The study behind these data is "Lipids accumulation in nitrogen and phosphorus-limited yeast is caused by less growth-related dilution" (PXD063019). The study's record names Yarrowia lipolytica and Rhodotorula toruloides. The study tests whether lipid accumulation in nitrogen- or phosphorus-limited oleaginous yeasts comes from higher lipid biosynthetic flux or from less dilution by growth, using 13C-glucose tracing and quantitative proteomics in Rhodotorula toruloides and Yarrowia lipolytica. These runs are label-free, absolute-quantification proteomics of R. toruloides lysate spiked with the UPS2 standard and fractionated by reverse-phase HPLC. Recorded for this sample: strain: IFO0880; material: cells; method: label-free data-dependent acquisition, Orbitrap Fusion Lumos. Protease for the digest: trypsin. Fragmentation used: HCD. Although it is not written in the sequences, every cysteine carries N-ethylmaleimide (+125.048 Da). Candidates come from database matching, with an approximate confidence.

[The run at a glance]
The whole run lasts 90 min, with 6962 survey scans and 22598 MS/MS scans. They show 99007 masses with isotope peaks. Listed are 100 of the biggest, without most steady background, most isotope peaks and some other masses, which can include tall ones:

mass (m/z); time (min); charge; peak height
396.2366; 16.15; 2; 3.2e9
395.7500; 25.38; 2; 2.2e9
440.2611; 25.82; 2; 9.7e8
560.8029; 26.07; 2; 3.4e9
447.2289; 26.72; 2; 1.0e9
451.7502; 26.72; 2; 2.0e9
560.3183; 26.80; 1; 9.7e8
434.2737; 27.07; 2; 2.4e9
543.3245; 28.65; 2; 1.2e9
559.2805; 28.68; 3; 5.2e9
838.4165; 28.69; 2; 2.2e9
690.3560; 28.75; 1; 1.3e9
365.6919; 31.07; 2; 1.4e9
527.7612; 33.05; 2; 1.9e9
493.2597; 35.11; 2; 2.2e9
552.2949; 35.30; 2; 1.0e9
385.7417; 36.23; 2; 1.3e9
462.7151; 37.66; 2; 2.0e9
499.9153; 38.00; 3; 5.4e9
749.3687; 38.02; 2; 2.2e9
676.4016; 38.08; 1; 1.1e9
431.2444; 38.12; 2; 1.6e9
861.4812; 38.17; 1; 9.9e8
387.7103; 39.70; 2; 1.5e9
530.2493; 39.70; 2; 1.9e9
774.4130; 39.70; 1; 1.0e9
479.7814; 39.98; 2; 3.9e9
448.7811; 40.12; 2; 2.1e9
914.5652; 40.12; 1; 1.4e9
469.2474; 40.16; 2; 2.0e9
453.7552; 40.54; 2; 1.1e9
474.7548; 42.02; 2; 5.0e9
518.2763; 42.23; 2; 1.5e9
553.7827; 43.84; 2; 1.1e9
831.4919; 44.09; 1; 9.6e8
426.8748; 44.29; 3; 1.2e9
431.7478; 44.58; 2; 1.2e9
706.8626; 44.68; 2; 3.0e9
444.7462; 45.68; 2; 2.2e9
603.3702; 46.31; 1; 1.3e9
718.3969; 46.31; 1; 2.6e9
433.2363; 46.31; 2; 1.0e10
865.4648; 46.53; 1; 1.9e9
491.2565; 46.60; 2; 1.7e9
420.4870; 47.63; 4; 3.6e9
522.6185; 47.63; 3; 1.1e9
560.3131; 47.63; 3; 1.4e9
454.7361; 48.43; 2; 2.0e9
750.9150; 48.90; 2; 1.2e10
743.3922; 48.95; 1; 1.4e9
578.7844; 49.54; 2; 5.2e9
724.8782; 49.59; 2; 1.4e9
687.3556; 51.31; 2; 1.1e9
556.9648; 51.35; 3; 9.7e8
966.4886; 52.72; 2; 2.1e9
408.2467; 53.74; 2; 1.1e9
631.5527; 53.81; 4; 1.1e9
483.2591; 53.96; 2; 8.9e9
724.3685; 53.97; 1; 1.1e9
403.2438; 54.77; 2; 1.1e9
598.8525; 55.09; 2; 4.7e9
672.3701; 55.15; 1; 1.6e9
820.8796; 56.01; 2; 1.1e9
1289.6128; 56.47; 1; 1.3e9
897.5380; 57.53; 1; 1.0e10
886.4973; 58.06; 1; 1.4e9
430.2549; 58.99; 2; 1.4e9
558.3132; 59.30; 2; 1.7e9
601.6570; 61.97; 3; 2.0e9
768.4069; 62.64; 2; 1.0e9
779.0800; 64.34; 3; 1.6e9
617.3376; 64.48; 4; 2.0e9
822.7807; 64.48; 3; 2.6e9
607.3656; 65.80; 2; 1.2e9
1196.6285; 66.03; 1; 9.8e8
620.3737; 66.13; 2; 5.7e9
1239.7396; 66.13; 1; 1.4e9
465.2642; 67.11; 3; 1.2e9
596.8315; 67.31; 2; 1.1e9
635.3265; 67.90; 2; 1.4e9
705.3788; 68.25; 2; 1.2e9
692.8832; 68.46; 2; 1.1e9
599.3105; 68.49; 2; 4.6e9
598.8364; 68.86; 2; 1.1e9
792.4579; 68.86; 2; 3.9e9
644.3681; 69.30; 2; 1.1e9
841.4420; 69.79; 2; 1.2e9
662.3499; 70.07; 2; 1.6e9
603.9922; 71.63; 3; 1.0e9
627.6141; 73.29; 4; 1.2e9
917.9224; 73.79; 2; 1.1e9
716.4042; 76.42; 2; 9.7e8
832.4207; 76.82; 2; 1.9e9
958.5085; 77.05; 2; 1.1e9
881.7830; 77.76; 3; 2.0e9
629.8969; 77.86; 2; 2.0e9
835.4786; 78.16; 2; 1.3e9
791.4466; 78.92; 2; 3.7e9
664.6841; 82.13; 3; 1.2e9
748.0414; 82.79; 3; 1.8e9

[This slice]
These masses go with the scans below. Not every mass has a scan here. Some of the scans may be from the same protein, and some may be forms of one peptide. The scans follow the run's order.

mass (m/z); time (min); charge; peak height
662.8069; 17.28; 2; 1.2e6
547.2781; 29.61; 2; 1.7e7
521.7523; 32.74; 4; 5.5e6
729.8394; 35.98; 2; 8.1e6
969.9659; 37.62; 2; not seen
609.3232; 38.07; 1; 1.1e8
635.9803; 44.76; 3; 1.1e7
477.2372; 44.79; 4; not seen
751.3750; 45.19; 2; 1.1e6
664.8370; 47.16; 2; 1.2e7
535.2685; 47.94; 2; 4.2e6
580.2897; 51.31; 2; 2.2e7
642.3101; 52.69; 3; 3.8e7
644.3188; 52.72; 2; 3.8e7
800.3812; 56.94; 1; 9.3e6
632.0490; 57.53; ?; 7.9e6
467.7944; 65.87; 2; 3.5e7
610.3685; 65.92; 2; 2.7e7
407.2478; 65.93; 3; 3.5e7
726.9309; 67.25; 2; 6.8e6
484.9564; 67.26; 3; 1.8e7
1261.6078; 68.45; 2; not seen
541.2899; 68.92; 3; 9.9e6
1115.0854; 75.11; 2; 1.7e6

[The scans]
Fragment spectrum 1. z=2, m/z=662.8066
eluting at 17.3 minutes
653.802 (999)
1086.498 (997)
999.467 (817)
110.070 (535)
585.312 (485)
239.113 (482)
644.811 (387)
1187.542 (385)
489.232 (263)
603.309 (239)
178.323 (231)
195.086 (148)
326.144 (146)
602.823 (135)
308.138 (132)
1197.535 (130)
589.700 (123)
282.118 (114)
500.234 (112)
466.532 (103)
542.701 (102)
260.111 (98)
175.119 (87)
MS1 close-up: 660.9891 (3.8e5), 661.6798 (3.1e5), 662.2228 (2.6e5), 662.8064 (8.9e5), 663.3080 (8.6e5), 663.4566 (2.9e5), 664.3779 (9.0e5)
Assigned peaks: 175.119: y1; 585.312: y6; 999.467: y10; 500.234: y10 2+; 1086.498: y11; 1187.542: y12; 239.113: b2; 326.144: b3; 308.138: b3-H2O; 653.802: precursor-H2O 2+; 110.070: immonium H
Best candidate: HTSPMADGGPAQR (90%)

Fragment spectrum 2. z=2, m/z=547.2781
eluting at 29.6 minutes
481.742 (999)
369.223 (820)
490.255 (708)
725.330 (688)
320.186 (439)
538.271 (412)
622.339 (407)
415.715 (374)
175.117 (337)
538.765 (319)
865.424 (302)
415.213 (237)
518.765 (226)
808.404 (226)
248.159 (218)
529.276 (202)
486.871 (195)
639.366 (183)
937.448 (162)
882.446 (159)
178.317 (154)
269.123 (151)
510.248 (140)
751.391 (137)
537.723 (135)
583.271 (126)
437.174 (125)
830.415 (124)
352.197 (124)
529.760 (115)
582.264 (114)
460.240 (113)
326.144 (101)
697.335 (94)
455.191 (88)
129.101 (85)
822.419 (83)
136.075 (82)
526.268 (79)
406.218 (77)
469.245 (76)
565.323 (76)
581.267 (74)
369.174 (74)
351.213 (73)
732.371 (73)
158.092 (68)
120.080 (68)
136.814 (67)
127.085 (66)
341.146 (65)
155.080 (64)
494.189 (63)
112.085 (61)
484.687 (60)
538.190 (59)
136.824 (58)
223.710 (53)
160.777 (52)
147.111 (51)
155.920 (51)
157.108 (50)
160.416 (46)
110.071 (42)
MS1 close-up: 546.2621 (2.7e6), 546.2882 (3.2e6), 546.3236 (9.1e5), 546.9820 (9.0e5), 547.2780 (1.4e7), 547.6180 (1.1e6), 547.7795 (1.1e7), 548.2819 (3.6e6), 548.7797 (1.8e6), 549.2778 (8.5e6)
Assigned peaks: no assignments
Best candidate: unknown

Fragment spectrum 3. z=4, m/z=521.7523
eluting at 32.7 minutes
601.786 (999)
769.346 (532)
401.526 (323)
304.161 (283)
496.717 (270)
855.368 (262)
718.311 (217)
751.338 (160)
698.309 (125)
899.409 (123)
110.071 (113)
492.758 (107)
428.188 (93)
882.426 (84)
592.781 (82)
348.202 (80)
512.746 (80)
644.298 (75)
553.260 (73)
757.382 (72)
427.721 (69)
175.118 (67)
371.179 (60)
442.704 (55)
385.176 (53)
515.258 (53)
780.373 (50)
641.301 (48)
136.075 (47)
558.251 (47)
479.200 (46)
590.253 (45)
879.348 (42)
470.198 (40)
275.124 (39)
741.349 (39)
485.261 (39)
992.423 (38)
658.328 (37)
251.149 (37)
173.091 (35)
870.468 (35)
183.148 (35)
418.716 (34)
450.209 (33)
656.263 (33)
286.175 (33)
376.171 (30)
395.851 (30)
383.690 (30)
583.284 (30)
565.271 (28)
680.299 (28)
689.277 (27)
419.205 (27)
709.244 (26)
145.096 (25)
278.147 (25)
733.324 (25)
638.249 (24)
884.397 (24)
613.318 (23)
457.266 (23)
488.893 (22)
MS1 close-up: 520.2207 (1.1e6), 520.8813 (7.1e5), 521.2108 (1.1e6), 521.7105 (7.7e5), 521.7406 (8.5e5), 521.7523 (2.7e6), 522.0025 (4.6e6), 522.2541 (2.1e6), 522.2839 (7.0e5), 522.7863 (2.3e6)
Assigned peaks: 175.118: y1; 304.161: y2; 590.253: y5; 718.311: y7; 855.368: y8; 428.188: y8 2+; 992.423: y9; 496.717: y9 2+; 553.260: y10 2+; 601.786: y11 2+; 401.526: y11 3+; 658.328: y12 2+; 470.198: b5; 583.284: b6; 698.309: b7; 769.346: b8; 385.176: b8 2+; 882.426: b9; 592.781: y11-H2O 2+; 565.271: b6-H2O; 680.299: b7-H2O; 751.338: b8-H2O; 376.171: b8-H2O 2+; 741.349: a8; 251.149: internal LH; 275.124: internal HH; 348.202: internal PLH; 485.261: internal PLHH; 613.318: internal PLHHGA; 110.071: immonium H
Best candidate: GSSHTIDALPLHHGANGDER (99%)

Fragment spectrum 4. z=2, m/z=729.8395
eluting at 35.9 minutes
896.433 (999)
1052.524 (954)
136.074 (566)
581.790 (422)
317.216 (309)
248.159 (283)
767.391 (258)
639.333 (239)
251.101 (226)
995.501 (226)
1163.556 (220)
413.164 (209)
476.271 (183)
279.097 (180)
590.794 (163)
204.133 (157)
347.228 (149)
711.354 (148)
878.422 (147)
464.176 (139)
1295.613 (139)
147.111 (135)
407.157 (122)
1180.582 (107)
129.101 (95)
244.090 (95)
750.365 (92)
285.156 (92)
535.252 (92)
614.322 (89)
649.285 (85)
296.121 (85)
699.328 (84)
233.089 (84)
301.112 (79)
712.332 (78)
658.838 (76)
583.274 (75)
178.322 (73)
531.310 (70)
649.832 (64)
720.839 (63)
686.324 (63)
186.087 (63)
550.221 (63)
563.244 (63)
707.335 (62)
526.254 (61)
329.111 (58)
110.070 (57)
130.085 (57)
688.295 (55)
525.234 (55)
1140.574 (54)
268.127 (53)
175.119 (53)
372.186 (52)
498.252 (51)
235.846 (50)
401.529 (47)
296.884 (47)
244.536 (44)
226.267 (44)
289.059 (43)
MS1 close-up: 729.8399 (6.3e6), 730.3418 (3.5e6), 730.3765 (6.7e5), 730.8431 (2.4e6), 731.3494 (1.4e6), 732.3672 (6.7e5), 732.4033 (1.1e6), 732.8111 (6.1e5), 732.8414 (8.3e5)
Assigned peaks: 147.111: y1; 248.159: y2; 347.228: y3; 476.271: y4; 639.333: y5; 767.391: y6; 896.433: y7; 995.501: y8; 498.252: y8 2+; 1052.524: y9; 1180.582: y10; 590.794: y10 2+; 1295.613: y11; 279.097: b2; 407.157: b3; 464.176: b4; 563.244: b5; 129.101: y1-H2O; 130.085: y1-NH3; 750.365: y6-NH3; 878.422: y7-H2O; 1163.556: y10-NH3; 581.790: y10-H2O 2+; 251.101: a2; 535.252: a5; 720.839: precursor-H2O 2+; 186.087: internal QG; 244.090: internal DQ; 285.156: internal QGV; 301.112: internal DQG; 136.074: immonium Y
Best candidate: YDQGVEQYEVTK (99%)

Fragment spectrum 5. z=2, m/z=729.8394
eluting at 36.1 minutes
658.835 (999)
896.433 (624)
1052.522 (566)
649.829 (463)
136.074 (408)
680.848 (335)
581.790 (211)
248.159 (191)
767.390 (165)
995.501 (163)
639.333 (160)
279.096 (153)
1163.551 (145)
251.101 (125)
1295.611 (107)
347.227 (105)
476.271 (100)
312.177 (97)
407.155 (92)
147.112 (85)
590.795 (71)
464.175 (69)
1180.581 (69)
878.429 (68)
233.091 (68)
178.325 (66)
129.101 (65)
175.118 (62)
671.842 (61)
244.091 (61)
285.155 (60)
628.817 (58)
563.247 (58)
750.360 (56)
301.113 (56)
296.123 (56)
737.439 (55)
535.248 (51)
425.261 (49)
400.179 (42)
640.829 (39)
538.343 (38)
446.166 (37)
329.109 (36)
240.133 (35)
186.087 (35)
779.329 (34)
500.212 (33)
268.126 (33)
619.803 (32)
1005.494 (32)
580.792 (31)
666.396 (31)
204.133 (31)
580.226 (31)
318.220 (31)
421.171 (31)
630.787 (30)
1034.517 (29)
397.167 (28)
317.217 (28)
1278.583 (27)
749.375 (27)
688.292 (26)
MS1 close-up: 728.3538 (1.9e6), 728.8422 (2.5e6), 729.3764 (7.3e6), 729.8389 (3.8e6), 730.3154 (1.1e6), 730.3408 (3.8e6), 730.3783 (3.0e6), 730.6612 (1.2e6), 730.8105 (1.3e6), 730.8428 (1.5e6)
The same precursor as scan 4 and at about the same time. The peaks in common include that scan's y5, y6, y7, y8, y9, y10, y10 2+ and y11.
Assigned peaks: 147.112: y1; 248.159: y2; 347.227: y3; 476.271: y4; 639.333: y5; 767.390: y6; 896.433: y7; 995.501: y8; 1052.522: y9; 1180.581: y10; 590.795: y10 2+; 1295.611: y11; 279.096: b2; 407.155: b3; 464.175: b4; 563.247: b5; 129.101: y1-H2O; 749.375: y6-H2O; 750.360: y6-NH3; 878.429: y7-H2O; 1034.517: y9-H2O; 1163.551: y10-NH3; 581.790: y10-H2O 2+; 1278.583: y11-NH3; 446.166: b4-H2O; 251.101: a2; 535.248: a5; 186.087: internal QG; 244.091: internal DQ; 285.155: internal QGV; 301.113: internal DQG; 400.179: internal DQGV; 421.171: internal EQY; 136.074: immonium Y
Best candidate: YDQGVEQYEVTK (99%)

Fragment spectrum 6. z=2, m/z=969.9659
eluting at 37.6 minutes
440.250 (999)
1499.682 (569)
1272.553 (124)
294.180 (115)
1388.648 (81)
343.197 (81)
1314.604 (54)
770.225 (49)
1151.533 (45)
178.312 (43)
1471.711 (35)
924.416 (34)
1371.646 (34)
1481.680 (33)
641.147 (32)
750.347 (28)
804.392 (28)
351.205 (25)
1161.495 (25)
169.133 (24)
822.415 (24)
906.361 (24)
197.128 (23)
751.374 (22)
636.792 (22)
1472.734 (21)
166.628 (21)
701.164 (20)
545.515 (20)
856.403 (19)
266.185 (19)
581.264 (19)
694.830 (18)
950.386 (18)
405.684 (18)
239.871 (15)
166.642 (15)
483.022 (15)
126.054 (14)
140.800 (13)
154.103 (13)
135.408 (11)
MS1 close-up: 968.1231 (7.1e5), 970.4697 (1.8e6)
Assigned peaks: 343.197: y4; 440.250: y5; 856.403: y18 2+; 751.374: b7; 822.415: b8; 1151.533: b12; 1314.604: b13; 1499.682: b15; 750.347: b15 2+; 804.392: b8-H2O; 1481.680: b15-H2O; 169.133: internal PV-CO; 197.128: internal PV; 294.180: internal PPV; 351.205: internal PPVG
Best candidate: LNPSTTHASGGQYGQPPVGA (90%)

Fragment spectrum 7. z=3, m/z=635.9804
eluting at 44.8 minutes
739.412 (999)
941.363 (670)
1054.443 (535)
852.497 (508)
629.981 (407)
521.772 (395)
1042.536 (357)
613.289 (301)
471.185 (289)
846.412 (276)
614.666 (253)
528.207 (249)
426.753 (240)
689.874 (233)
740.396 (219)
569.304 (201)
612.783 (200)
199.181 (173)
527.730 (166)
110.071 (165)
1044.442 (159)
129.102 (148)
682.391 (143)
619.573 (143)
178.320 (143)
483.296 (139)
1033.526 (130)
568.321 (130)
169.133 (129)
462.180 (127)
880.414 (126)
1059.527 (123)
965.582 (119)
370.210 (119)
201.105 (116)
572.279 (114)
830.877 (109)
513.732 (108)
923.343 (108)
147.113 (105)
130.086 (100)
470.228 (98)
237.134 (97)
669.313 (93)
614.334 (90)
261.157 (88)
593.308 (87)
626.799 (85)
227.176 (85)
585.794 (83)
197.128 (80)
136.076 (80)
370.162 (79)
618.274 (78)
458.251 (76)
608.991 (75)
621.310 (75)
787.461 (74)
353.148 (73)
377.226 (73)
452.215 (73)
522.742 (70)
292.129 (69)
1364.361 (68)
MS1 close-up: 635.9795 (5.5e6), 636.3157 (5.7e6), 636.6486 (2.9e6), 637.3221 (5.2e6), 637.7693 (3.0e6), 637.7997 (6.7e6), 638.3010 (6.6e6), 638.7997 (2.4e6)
Assigned peaks: 147.113: y1; 569.304: y5; 682.391: y6; 739.412: y7; 370.210: y7 2+; 852.497: y8; 426.753: y8 2+; 965.582: y9; 483.296: y9 2+; 689.874: y13 2+; 740.396: y14 2+; 528.207: b5; 941.363: b9; 471.185: b9 2+; 1054.443: b10; 527.730: b10 2+; 612.783: b12 2+; 830.877: b16 2+; 880.414: b17 2+; 129.102: y1-H2O; 130.086: y1-NH3; 923.343: b9-H2O; 462.180: b9-H2O 2+; 629.981: precursor-H2O 3+; 199.181: internal LL-CO; 227.176: internal LL; 110.071: immonium H; 613.289: b12 2+ 13C
Best candidate: SSDHTPNSDLLGLHEGVK (99%)

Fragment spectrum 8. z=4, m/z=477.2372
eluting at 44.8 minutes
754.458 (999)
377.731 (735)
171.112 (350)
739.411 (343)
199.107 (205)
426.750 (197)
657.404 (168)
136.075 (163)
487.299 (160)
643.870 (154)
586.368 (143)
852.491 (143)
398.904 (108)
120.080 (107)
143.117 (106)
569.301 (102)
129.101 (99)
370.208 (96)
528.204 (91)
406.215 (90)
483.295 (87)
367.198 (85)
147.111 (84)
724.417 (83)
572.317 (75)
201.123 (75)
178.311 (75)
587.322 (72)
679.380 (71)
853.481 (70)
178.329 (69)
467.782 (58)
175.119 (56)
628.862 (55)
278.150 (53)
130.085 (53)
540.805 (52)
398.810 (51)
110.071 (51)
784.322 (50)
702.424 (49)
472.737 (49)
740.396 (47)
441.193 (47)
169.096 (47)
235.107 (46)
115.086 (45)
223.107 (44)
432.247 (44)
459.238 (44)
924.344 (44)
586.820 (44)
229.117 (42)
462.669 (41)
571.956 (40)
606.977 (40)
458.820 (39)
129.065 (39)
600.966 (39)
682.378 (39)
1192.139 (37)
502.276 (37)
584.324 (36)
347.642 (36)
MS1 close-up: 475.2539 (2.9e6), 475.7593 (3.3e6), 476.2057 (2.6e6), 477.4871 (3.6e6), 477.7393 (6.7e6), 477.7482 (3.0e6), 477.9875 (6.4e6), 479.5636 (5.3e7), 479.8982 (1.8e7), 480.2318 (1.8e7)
The same neutral mass as scan 7, at another charge and at about the same time. The peaks in common include that scan's y5, y6, y7, y7 2+, y8, y8 2+, y9 2+ and y14 2+.
Assigned peaks: 147.111: y1; 432.247: y4; 569.301: y5; 682.378: y6; 739.411: y7; 370.208: y7 2+; 852.491: y8; 426.750: y8 2+; 483.295: y9 2+; 540.805: y10 2+; 584.324: y11 2+; 740.396: y14 2+; 606.977: y17 3+; 528.204: b5; 129.101: y1-H2O; 130.085: y1-NH3; 924.344: b9-NH3; 462.669: b9-NH3 2+; 472.737: precursor-H2O 4+; 110.071: immonium H
Best candidate: SSDHTPNSDLLGLHEGVK (99%)

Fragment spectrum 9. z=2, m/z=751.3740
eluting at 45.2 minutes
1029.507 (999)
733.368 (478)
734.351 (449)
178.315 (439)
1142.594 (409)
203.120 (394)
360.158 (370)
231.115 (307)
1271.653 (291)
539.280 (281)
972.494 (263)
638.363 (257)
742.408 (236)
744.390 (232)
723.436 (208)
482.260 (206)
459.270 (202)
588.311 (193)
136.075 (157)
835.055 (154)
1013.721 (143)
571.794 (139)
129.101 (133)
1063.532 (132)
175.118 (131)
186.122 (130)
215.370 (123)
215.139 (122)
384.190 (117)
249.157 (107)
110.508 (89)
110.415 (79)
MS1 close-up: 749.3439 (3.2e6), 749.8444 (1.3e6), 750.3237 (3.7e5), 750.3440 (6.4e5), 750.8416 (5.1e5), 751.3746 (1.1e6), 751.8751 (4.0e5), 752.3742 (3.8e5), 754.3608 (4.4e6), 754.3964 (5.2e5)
Assigned peaks: 175.118: y1; 459.270: y4; 588.311: y5; 744.390: y7; 972.494: y10; 1029.507: y11; 1142.594: y12; 571.794: y12 2+; 1271.653: y13; 231.115: b2; 360.158: b3; 203.120: a2
Best candidate: MVELGGGNGVEGVQR (99%)

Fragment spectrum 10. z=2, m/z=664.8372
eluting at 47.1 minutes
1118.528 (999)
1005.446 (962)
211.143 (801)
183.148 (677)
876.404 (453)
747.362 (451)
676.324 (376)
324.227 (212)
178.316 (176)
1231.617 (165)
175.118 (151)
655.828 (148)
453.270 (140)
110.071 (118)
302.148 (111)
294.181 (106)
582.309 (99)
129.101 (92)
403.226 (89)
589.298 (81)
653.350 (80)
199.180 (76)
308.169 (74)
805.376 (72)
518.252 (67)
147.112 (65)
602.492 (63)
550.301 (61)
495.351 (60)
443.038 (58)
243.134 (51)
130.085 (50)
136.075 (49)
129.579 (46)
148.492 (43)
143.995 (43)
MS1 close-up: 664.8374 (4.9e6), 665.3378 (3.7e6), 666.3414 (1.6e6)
Assigned peaks: 175.118: y1; 403.226: y3; 518.252: y4; 589.298: y5; 676.324: y6; 747.362: y7; 876.404: y8; 1005.446: y9; 1118.528: y10; 1231.617: y11; 211.143: b2; 324.227: b3; 453.270: b4; 582.309: b5; 653.350: b6; 183.148: a2; 655.828: precursor-H2O 2+; 243.134: internal IE
Best candidate: PLIEEASADVER (99%)

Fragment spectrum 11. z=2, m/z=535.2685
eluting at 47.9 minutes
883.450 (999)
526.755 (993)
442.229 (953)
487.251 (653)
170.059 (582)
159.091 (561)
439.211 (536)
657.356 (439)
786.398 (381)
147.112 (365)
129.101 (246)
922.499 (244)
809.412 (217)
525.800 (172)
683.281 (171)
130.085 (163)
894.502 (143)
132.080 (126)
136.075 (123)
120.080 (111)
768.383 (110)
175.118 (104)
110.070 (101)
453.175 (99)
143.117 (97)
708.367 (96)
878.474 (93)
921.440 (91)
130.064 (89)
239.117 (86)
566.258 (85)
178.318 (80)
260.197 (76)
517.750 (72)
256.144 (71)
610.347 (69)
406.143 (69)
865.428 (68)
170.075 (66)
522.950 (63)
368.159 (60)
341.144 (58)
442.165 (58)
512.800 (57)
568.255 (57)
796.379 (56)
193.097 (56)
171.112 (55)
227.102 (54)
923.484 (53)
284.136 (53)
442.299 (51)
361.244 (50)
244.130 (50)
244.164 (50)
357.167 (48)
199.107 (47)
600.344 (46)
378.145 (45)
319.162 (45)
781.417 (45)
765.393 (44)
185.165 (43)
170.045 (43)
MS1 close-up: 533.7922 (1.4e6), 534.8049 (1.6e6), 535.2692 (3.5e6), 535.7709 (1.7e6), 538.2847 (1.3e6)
Assigned peaks: 147.112: y1; 319.162: y3; 487.251: y5; 244.130: y5 2+; 657.356: y7; 786.398: y8; 883.450: y9; 442.229: y9 2+; 284.136: b2; 129.101: y1-H2O; 130.085: y1-NH3; 768.383: y8-H2O; 256.144: a2; 526.755: precursor-NH3 2+; 143.117: internal GL-CO; 171.112: internal GL; 199.107: internal PE-CO; 227.102: internal PE; 341.144: internal PAGD; 159.091: immonium W
Best candidate: WPEGLPAGDK (99%)

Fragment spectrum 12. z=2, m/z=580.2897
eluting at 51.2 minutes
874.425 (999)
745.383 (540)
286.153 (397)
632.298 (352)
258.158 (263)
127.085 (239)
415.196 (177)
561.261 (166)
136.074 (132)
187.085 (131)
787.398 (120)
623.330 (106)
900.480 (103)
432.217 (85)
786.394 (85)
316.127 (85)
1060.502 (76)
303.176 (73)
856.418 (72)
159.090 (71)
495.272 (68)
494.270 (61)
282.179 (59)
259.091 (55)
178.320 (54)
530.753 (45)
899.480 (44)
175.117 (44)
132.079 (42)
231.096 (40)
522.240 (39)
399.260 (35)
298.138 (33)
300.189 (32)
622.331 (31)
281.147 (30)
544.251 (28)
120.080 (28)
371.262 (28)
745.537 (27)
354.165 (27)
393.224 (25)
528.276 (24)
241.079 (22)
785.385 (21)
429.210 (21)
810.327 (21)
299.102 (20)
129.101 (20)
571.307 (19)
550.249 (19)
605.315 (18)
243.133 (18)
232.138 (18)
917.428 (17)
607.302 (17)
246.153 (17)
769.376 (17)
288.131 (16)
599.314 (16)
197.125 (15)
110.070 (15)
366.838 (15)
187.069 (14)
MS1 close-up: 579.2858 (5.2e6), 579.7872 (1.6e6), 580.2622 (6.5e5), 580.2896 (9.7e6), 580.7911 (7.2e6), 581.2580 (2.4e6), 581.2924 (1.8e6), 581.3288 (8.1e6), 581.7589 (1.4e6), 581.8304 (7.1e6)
Assigned peaks: 175.117: y1; 232.138: y2; 303.176: y3; 432.217: y4; 561.261: y5; 632.298: y6; 745.383: y7; 874.425: y8; 1060.502: y9; 530.753: y9 2+; 286.153: b2; 415.196: b3; 528.276: b4; 599.314: b5; 856.418: y8-H2O; 522.240: y9-NH3 2+; 258.158: a2; 243.133: internal EL; 288.131: internal WE-CO; 316.127: internal WE; 429.210: internal WEL; 159.090: immonium W
Best candidate: VWELAEEAGR (99%)
Probably co-isolated: EELYQTFAR, charge 2, m/z 578.78; its peaks: 246.153: y2; 259.091: b2; 393.224: y3; 494.270: y4; 622.331: y5; 785.385: y6

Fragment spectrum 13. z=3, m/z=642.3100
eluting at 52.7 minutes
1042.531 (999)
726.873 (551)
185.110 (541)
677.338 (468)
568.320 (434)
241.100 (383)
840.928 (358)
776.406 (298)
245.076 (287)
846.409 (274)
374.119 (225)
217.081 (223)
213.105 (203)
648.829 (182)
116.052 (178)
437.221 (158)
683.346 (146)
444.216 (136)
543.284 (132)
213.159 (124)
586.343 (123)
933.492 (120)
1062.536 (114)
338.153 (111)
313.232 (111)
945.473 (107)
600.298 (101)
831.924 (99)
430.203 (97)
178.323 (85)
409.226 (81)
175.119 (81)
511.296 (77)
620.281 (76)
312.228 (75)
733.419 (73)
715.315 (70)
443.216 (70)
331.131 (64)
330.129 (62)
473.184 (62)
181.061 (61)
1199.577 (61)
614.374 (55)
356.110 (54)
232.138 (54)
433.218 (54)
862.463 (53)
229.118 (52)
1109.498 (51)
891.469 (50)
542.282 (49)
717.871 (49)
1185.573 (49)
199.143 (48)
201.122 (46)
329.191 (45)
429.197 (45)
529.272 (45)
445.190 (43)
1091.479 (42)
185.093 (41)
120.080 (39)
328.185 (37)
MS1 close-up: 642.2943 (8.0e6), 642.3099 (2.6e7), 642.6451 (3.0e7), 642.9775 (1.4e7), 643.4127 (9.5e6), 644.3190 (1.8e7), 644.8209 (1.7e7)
Assigned peaks: 586.343: y4; 733.419: y5; 862.463: y6; 933.492: y7; 1062.536: y8; 1199.577: y9; 600.298: y9 2+; 648.829: y10 2+; 677.338: y11 2+; 726.873: y12 2+; 776.406: y13 2+; 840.928: y14 2+; 245.076: b2; 374.119: b3; 473.184: b4; 717.871: y12-H2O 2+; 831.924: y14-H2O 2+; 356.110: b3-H2O; 217.081: a2; 445.190: a4; 328.185: internal EVV; 330.129: internal EAE; 120.080: immonium F
Best candidate: DEEVVGPHEAEFPWRK (99%)

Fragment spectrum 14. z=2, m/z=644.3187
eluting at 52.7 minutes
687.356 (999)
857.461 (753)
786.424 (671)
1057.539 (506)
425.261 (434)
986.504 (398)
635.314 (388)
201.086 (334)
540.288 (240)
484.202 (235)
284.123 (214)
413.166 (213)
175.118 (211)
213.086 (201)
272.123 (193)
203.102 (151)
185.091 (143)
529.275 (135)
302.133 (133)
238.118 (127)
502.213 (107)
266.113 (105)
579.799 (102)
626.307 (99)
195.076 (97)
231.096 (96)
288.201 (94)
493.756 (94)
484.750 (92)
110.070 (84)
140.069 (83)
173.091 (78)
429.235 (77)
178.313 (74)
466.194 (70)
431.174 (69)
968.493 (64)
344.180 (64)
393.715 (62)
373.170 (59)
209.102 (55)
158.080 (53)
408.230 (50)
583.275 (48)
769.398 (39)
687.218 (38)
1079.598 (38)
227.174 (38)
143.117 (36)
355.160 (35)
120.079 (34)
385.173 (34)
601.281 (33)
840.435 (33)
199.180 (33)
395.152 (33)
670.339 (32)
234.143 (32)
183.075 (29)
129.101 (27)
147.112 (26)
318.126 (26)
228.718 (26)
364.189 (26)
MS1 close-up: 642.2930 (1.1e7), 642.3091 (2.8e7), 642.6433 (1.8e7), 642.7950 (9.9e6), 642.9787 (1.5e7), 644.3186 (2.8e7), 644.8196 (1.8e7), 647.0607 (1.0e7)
Assigned peaks: 175.118: y1; 288.201: y2; 425.261: y3; 540.288: y4; 687.356: y5; 344.180: y5 2+; 786.424: y6; 393.715: y6 2+; 857.461: y7; 429.235: y7 2+; 986.504: y8; 493.756: y8 2+; 1057.539: y9; 529.275: y9 2+; 579.799: y10 2+; 231.096: b2; 302.133: b3; 431.174: b4; 502.213: b5; 601.281: b6; 408.230: y3-NH3; 769.398: y6-NH3; 840.435: y7-NH3; 968.493: y8-H2O; 484.750: y8-H2O 2+; 213.086: b2-H2O; 284.123: b3-H2O; 413.166: b4-H2O; 484.202: b5-H2O; 583.275: b6-H2O; 203.102: a2; 635.314: precursor-H2O 2+; 173.091: internal TA; 183.075: internal AE-H2O; 201.086: internal AE; 272.123: internal AEA; 373.170: internal TAEA; 110.070: immonium H; 120.079: immonium F
Best candidate: ETAEAVFDHLR (99%)

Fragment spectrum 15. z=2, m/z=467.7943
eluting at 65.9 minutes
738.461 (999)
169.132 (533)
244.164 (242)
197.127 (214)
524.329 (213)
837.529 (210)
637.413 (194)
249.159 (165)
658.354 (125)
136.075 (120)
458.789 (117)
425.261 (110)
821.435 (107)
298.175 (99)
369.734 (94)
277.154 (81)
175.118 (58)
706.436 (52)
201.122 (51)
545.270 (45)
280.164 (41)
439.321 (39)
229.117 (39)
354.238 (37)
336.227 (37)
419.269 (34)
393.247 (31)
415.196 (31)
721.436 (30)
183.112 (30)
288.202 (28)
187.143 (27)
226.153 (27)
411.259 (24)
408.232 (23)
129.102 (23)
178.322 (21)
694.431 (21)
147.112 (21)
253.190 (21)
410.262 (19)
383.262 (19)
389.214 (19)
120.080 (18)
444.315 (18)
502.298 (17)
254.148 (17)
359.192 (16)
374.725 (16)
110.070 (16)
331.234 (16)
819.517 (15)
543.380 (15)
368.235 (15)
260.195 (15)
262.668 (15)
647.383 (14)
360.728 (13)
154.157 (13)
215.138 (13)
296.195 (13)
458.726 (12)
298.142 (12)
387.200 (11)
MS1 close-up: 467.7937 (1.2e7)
Assigned peaks: 175.118: y1; 288.202: y2; 425.261: y3; 524.329: y4; 262.668: y4 2+; 637.413: y5; 738.461: y6; 369.734: y6 2+; 837.529: y7; 419.269: y7 2+; 197.127: b2; 298.175: b3; 411.259: b4; 647.383: b6; 408.232: y3-NH3; 721.436: y6-NH3; 360.728: y6-H2O 2+; 819.517: y7-H2O; 410.262: y7-H2O 2+; 280.164: b3-H2O; 393.247: b4-H2O; 169.132: a2; 383.262: a4; 458.789: precursor-H2O 2+; 183.112: internal VT-H2O; 187.143: internal TI-CO; 201.122: internal VT; 215.138: internal TI; 110.070: immonium H
Best candidate: PVTIVHIR (99%)

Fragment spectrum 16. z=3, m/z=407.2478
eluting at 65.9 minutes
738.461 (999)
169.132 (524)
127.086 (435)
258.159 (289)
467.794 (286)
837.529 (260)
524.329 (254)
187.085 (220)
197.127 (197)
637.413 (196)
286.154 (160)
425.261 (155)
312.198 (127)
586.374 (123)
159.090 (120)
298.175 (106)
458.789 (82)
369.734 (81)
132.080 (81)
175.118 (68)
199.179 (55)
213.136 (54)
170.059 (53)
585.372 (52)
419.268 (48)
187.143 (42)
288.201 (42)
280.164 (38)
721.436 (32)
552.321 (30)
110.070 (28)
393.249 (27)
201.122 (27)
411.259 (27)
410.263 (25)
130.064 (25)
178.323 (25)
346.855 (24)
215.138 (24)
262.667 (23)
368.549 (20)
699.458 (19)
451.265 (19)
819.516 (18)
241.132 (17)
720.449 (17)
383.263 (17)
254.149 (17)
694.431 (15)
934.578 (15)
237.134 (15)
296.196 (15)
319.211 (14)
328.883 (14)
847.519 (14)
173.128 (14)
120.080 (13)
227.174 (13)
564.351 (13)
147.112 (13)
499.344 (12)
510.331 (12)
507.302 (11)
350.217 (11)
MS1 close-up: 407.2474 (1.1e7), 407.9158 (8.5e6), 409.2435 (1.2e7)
Relative to scan 15, the neutral mass is about 285.15 Da heavier. The peaks in common include scan 15's y3, y4, y4 2+, y5, y6, y6 2+, y7 and y7 2+.
Assigned peaks: 175.118: y1; 288.201: y2; 425.261: y3; 213.136: y3 2+; 524.329: y4; 262.667: y4 2+; 637.413: y5; 319.211: y5 2+; 738.461: y6; 369.734: y6 2+; 837.529: y7; 419.268: y7 2+; 934.578: y8; 467.794: y8 2+; 312.198: y8 3+; 286.154: b2; 507.302: y4-NH3; 720.449: y6-H2O; 721.436: y6-NH3; 819.516: y7-H2O; 410.263: y7-H2O 2+; 458.789: y8-H2O 2+; 552.321: y9-NH3 2+; 258.159: a2; 169.132: internal PV-CO; 173.128: internal VT-CO; 187.143: internal TI-CO; 197.127: internal PV; 201.122: internal VT; 215.138: internal TI; 237.134: internal VH; 280.164: internal PVT-H2O; 298.175: internal PVT; 350.217: internal IVH; 411.259: internal PVTI; 451.265: internal TIVH; 510.331: internal PVTIV; 110.070: immonium H; 159.090: immonium W
Best candidate: VWPVTIVHIR (99%)

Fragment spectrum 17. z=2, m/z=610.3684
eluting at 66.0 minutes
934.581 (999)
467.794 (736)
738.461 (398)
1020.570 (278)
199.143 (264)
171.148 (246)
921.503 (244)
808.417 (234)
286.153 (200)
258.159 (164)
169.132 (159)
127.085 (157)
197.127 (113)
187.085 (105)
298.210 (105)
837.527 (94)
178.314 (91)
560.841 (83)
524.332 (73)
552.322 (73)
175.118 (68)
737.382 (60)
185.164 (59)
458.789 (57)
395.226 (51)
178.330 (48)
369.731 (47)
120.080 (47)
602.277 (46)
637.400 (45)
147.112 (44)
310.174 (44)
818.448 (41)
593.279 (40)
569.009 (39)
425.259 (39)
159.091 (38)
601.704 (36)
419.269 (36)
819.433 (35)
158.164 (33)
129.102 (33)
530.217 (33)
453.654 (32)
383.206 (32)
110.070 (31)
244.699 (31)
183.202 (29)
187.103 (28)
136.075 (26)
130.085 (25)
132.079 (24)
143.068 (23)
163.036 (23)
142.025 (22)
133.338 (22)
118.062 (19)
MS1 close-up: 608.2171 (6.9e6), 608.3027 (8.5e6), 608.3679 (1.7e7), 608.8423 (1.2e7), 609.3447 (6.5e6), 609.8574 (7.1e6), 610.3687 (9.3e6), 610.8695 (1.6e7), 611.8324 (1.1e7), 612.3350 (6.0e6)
Same neutral mass as scan 16, in a different charge state and at about the same time. Recurring here: that scan's y3, y4, y6, y6 2+, y7, y7 2+, y8 and y8 2+.
Assigned peaks: 175.118: y1; 425.259: y3; 524.332: y4; 738.461: y6; 369.731: y6 2+; 837.527: y7; 419.269: y7 2+; 934.581: y8; 467.794: y8 2+; 560.841: y9 2+; 286.153: b2; 383.206: b3; 458.789: y8-H2O 2+; 552.322: y9-NH3 2+; 258.159: a2; 169.132: internal PV-CO; 197.127: internal PV; 110.070: immonium H; 159.091: immonium W
Best candidate: VWPVTIVHIR (99%)
Probably co-isolated: VVVIANDITFK, charge 2, m/z 609.86; its peaks: 147.112: y1; 199.143: b2; 298.210: b3; 395.226: y3; 737.382: y6; 808.417: y7; 921.503: y8; 1020.570: y9

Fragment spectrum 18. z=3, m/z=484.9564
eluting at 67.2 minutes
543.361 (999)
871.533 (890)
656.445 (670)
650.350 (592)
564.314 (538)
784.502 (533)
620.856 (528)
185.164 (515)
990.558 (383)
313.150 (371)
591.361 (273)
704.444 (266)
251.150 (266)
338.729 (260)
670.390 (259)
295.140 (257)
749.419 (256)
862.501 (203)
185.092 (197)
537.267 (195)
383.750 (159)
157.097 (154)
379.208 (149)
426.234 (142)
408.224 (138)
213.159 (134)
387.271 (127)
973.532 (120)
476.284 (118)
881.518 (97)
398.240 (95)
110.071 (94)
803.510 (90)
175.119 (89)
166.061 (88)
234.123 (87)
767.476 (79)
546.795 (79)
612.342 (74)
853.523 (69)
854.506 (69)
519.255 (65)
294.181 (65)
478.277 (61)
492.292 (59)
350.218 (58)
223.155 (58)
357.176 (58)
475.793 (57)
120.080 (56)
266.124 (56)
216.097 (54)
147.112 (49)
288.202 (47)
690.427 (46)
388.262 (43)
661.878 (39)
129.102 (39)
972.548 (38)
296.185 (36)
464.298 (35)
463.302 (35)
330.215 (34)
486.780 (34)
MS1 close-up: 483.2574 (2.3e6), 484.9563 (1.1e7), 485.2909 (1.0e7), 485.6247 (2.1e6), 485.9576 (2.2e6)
Assigned peaks: 147.112: y1; 294.181: y2; 408.224: y3; 537.267: y4; 650.350: y5; 749.419: y6; 862.501: y7; 990.558: y8; 564.314: y9 2+; 620.856: y10 2+; 670.390: y11 2+; 213.159: b2; 463.302: b4; 591.361: b5; 296.185: b5 2+; 704.444: b6; 803.510: b7; 129.102: y1-H2O; 519.255: y4-H2O; 972.548: y8-H2O; 973.532: y8-NH3; 486.780: y8-H2O 2+; 612.342: y10-NH3 2+; 661.878: y11-NH3 2+; 185.164: a2; 223.155: internal IH-CO; 251.150: internal IH; 266.124: internal HQ; 350.218: internal VIH; 357.176: internal LEN; 379.208: internal IHQ; 478.277: internal VIHQ; 492.292: internal IHQL; 110.071: immonium H; 120.080: immonium F
Best candidate: LVIHQLVLENFK (99%)

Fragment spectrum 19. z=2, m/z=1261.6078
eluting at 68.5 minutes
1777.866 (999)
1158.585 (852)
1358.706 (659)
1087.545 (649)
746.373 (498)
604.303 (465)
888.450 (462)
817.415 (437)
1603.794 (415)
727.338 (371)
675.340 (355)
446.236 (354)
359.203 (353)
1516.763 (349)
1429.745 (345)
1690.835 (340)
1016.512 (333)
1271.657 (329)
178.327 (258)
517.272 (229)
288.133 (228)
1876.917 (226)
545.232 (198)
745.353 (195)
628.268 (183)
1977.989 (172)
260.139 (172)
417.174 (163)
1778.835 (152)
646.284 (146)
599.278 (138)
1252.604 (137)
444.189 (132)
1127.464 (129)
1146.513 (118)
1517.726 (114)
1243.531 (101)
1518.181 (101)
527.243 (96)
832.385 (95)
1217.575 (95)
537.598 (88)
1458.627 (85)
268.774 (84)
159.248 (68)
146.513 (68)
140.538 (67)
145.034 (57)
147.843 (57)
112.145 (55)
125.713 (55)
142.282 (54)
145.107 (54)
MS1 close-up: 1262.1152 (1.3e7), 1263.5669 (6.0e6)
Assigned peaks: 359.203: y3; 446.236: y4; 517.272: y5; 604.303: y6; 675.340: y7; 746.373: y8; 817.415: y9; 888.450: y10; 1016.512: y11; 1087.545: y12; 1158.585: y13; 1271.657: y14; 1358.706: y15; 1429.745: y16; 1516.763: y17; 1603.794: y18; 1690.835: y19; 1777.866: y20; 1876.917: y21; 1977.989: y22; 288.133: b2; 417.174: b3; 545.232: b4; 646.284: b5; 745.353: b6; 832.385: b7; 628.268: b5-H2O; 727.338: b6-H2O; 1146.513: b11-H2O; 260.139: a2; 1252.604: precursor-H2O 2+; 444.189: internal WEQ
Best candidate: TWEQTVSSSSASLAAQAAAASASPSR (99%)

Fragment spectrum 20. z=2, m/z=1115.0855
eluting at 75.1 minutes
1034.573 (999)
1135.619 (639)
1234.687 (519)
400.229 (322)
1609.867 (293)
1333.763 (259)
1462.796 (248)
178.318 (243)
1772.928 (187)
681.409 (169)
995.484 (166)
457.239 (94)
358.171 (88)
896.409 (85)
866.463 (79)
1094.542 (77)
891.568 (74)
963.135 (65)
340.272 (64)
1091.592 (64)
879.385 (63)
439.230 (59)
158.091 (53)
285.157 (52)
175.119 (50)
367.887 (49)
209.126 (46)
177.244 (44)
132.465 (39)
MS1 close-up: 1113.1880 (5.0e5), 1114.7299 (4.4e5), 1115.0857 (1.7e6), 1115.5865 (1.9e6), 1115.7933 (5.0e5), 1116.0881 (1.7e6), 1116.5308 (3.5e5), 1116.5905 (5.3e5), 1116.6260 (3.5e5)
Assigned peaks: 175.119: y1; 400.229: y4; 681.409: y7; 1034.573: y11; 1135.619: y12; 1234.687: y13; 1333.763: y14; 1462.796: y15; 1609.867: y16; 1772.928: y17; 358.171: b4; 457.239: b5; 896.409: b8; 995.484: b9; 1094.542: b10; 158.091: y1-NH3; 439.230: b5-H2O; 879.385: b8-NH3; 285.157: internal NAV
Best candidate: TANAVYFEVVTPAGQPLAPGAR (99%)

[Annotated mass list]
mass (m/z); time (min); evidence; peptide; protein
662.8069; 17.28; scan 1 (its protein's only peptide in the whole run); HTSPMADGGPAQR; Membrane protein (A0A0K3CKI4) (rests on one peptide)
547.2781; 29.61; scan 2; unlabelled; -
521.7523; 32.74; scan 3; GSSHTIDALPLHHGANGDER; BY PROTMAP: gi|472581323|gb|EMS19067.1| Set and Cytidine deaminase-like domain containing protein [Rhodosporidium toruloides NP11] gi|647399877|emb|CDR44858.1| RHTO0S10e01926g1_1 [Rhodosporidium to... (A0A0K3CG34)
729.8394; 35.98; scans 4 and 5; YDQGVEQYEVTK; Structural maintenance of chromosomes protein 4 (A0A0K3CPZ1)
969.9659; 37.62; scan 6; LNPSTTHASGGQYGQPPVGA; Protein transport protein SEC23 (A0A0K3C8Z8)
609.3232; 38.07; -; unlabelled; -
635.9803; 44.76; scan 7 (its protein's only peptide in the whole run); SSDHTPNSDLLGLHEGVK; GrpE protein homolog (A0A0K3CEG9) (rests on one peptide)
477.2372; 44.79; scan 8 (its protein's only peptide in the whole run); SSDHTPNSDLLGLHEGVK; GrpE protein homolog (A0A0K3CEG9) (rests on one peptide)
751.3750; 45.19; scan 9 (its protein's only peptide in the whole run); MVELGGGNGVEGVQR; BY PROTMAP: gi|472582466|gb|EMS20152.1| tRNA-dihydrouridine synthase 4 [Rhodosporidium toruloides NP11] gi|647402406|emb|CDR48660.1| RHTO0S19e01860g1_1 [Rhodosporidium toruloides] (A0A0K3CTJ9) (rests on one peptide)
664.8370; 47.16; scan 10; PLIEEASADVER; Structural maintenance of chromosomes protein 4 (A0A0K3CPZ1)
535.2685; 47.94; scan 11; WPEGLPAGDK; FGENESH: predicted gene_2.654 protein (A0A0K3C7E4)
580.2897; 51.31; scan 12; VWELAEEAGR; BY PROTMAP: gi|472581323|gb|EMS19067.1| Set and Cytidine deaminase-like domain containing protein [Rhodosporidium toruloides NP11] gi|647399877|emb|CDR44858.1| RHTO0S10e01926g1_1 [Rhodosporidium to... (A0A0K3CG34)
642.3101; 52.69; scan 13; DEEVVGPHEAEFPWRK; BY PROTMAP: gi|472581323|gb|EMS19067.1| Set and Cytidine deaminase-like domain containing protein [Rhodosporidium toruloides NP11] gi|647399877|emb|CDR44858.1| RHTO0S10e01926g1_1 [Rhodosporidium to... (A0A0K3CG34)
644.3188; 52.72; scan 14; ETAEAVFDHLR; Structural maintenance of chromosomes protein 4 (A0A0K3CPZ1)
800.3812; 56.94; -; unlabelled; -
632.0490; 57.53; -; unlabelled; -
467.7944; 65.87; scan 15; PVTIVHIR; BY PROTMAP: gi|472581323|gb|EMS19067.1| Set and Cytidine deaminase-like domain containing protein [Rhodosporidium toruloides NP11] gi|647399877|emb|CDR44858.1| RHTO0S10e01926g1_1 [Rhodosporidium to... (A0A0K3CG34)
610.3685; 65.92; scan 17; VWPVTIVHIR; BY PROTMAP: gi|472581323|gb|EMS19067.1| Set and Cytidine deaminase-like domain containing protein [Rhodosporidium toruloides NP11] gi|647399877|emb|CDR44858.1| RHTO0S10e01926g1_1 [Rhodosporidium to... (A0A0K3CG34)
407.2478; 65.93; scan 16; VWPVTIVHIR; BY PROTMAP: gi|472581323|gb|EMS19067.1| Set and Cytidine deaminase-like domain containing protein [Rhodosporidium toruloides NP11] gi|647399877|emb|CDR44858.1| RHTO0S10e01926g1_1 [Rhodosporidium to... (A0A0K3CG34)
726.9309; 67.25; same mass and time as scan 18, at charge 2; LVIHQLVLENFK; Structural maintenance of chromosomes protein 4 (A0A0K3CPZ1)
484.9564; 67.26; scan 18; LVIHQLVLENFK; Structural maintenance of chromosomes protein 4 (A0A0K3CPZ1)
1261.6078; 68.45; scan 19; TWEQTVSSSSASLAAQAAAASASPSR; FGENESH: predicted gene_2.654 protein (A0A0K3C7E4)
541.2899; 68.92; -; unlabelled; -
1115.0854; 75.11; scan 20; TANAVYFEVVTPAGQPLAPGAR; Protein transport protein SEC23 (A0A0K3C8Z8)

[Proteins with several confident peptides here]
- Scans 3, 12, 13, 15, 16 and 17: 5 peptides of BY PROTMAP: gi|472581323|gb|EMS19067.1| Set and Cytidine deaminase-like domain containing protein [Rhodosporidium toruloides NP11] gi|647399877|emb|CDR44858.1| RHTO0S10e01926g1_1 [Rhodosporidium to... (FGENESH: predicted gene_6.320, A0A0K3CG34). These scans cover residues 24-43, 339-354, 508-517 and 544-553 of its 712 residues.
- Scans 4, 5, 10, 14 and 18: 4 peptides of Structural maintenance of chromosomes protein 4 (FGENESH: predicted gene_9.458, A0A0K3CPZ1). These scans cover residues 405-416, 649-660, 746-757 and 1034-1044 of its 1719 residues.
- Scans 6 and 20: 2 peptides of Protein transport protein SEC23 (FGENESH: predicted gene_2.157, A0A0K3C8Z8). These scans cover residues 459-480 and 724-743 of its 768 residues.
- Scans 11 and 19: 2 peptides of FGENESH: predicted gene_2.654 protein (FGENESH: predicted gene_2.654, A0A0K3C7E4). These scans cover residues 1058-1083 and 1111-1120 of its 1198 residues.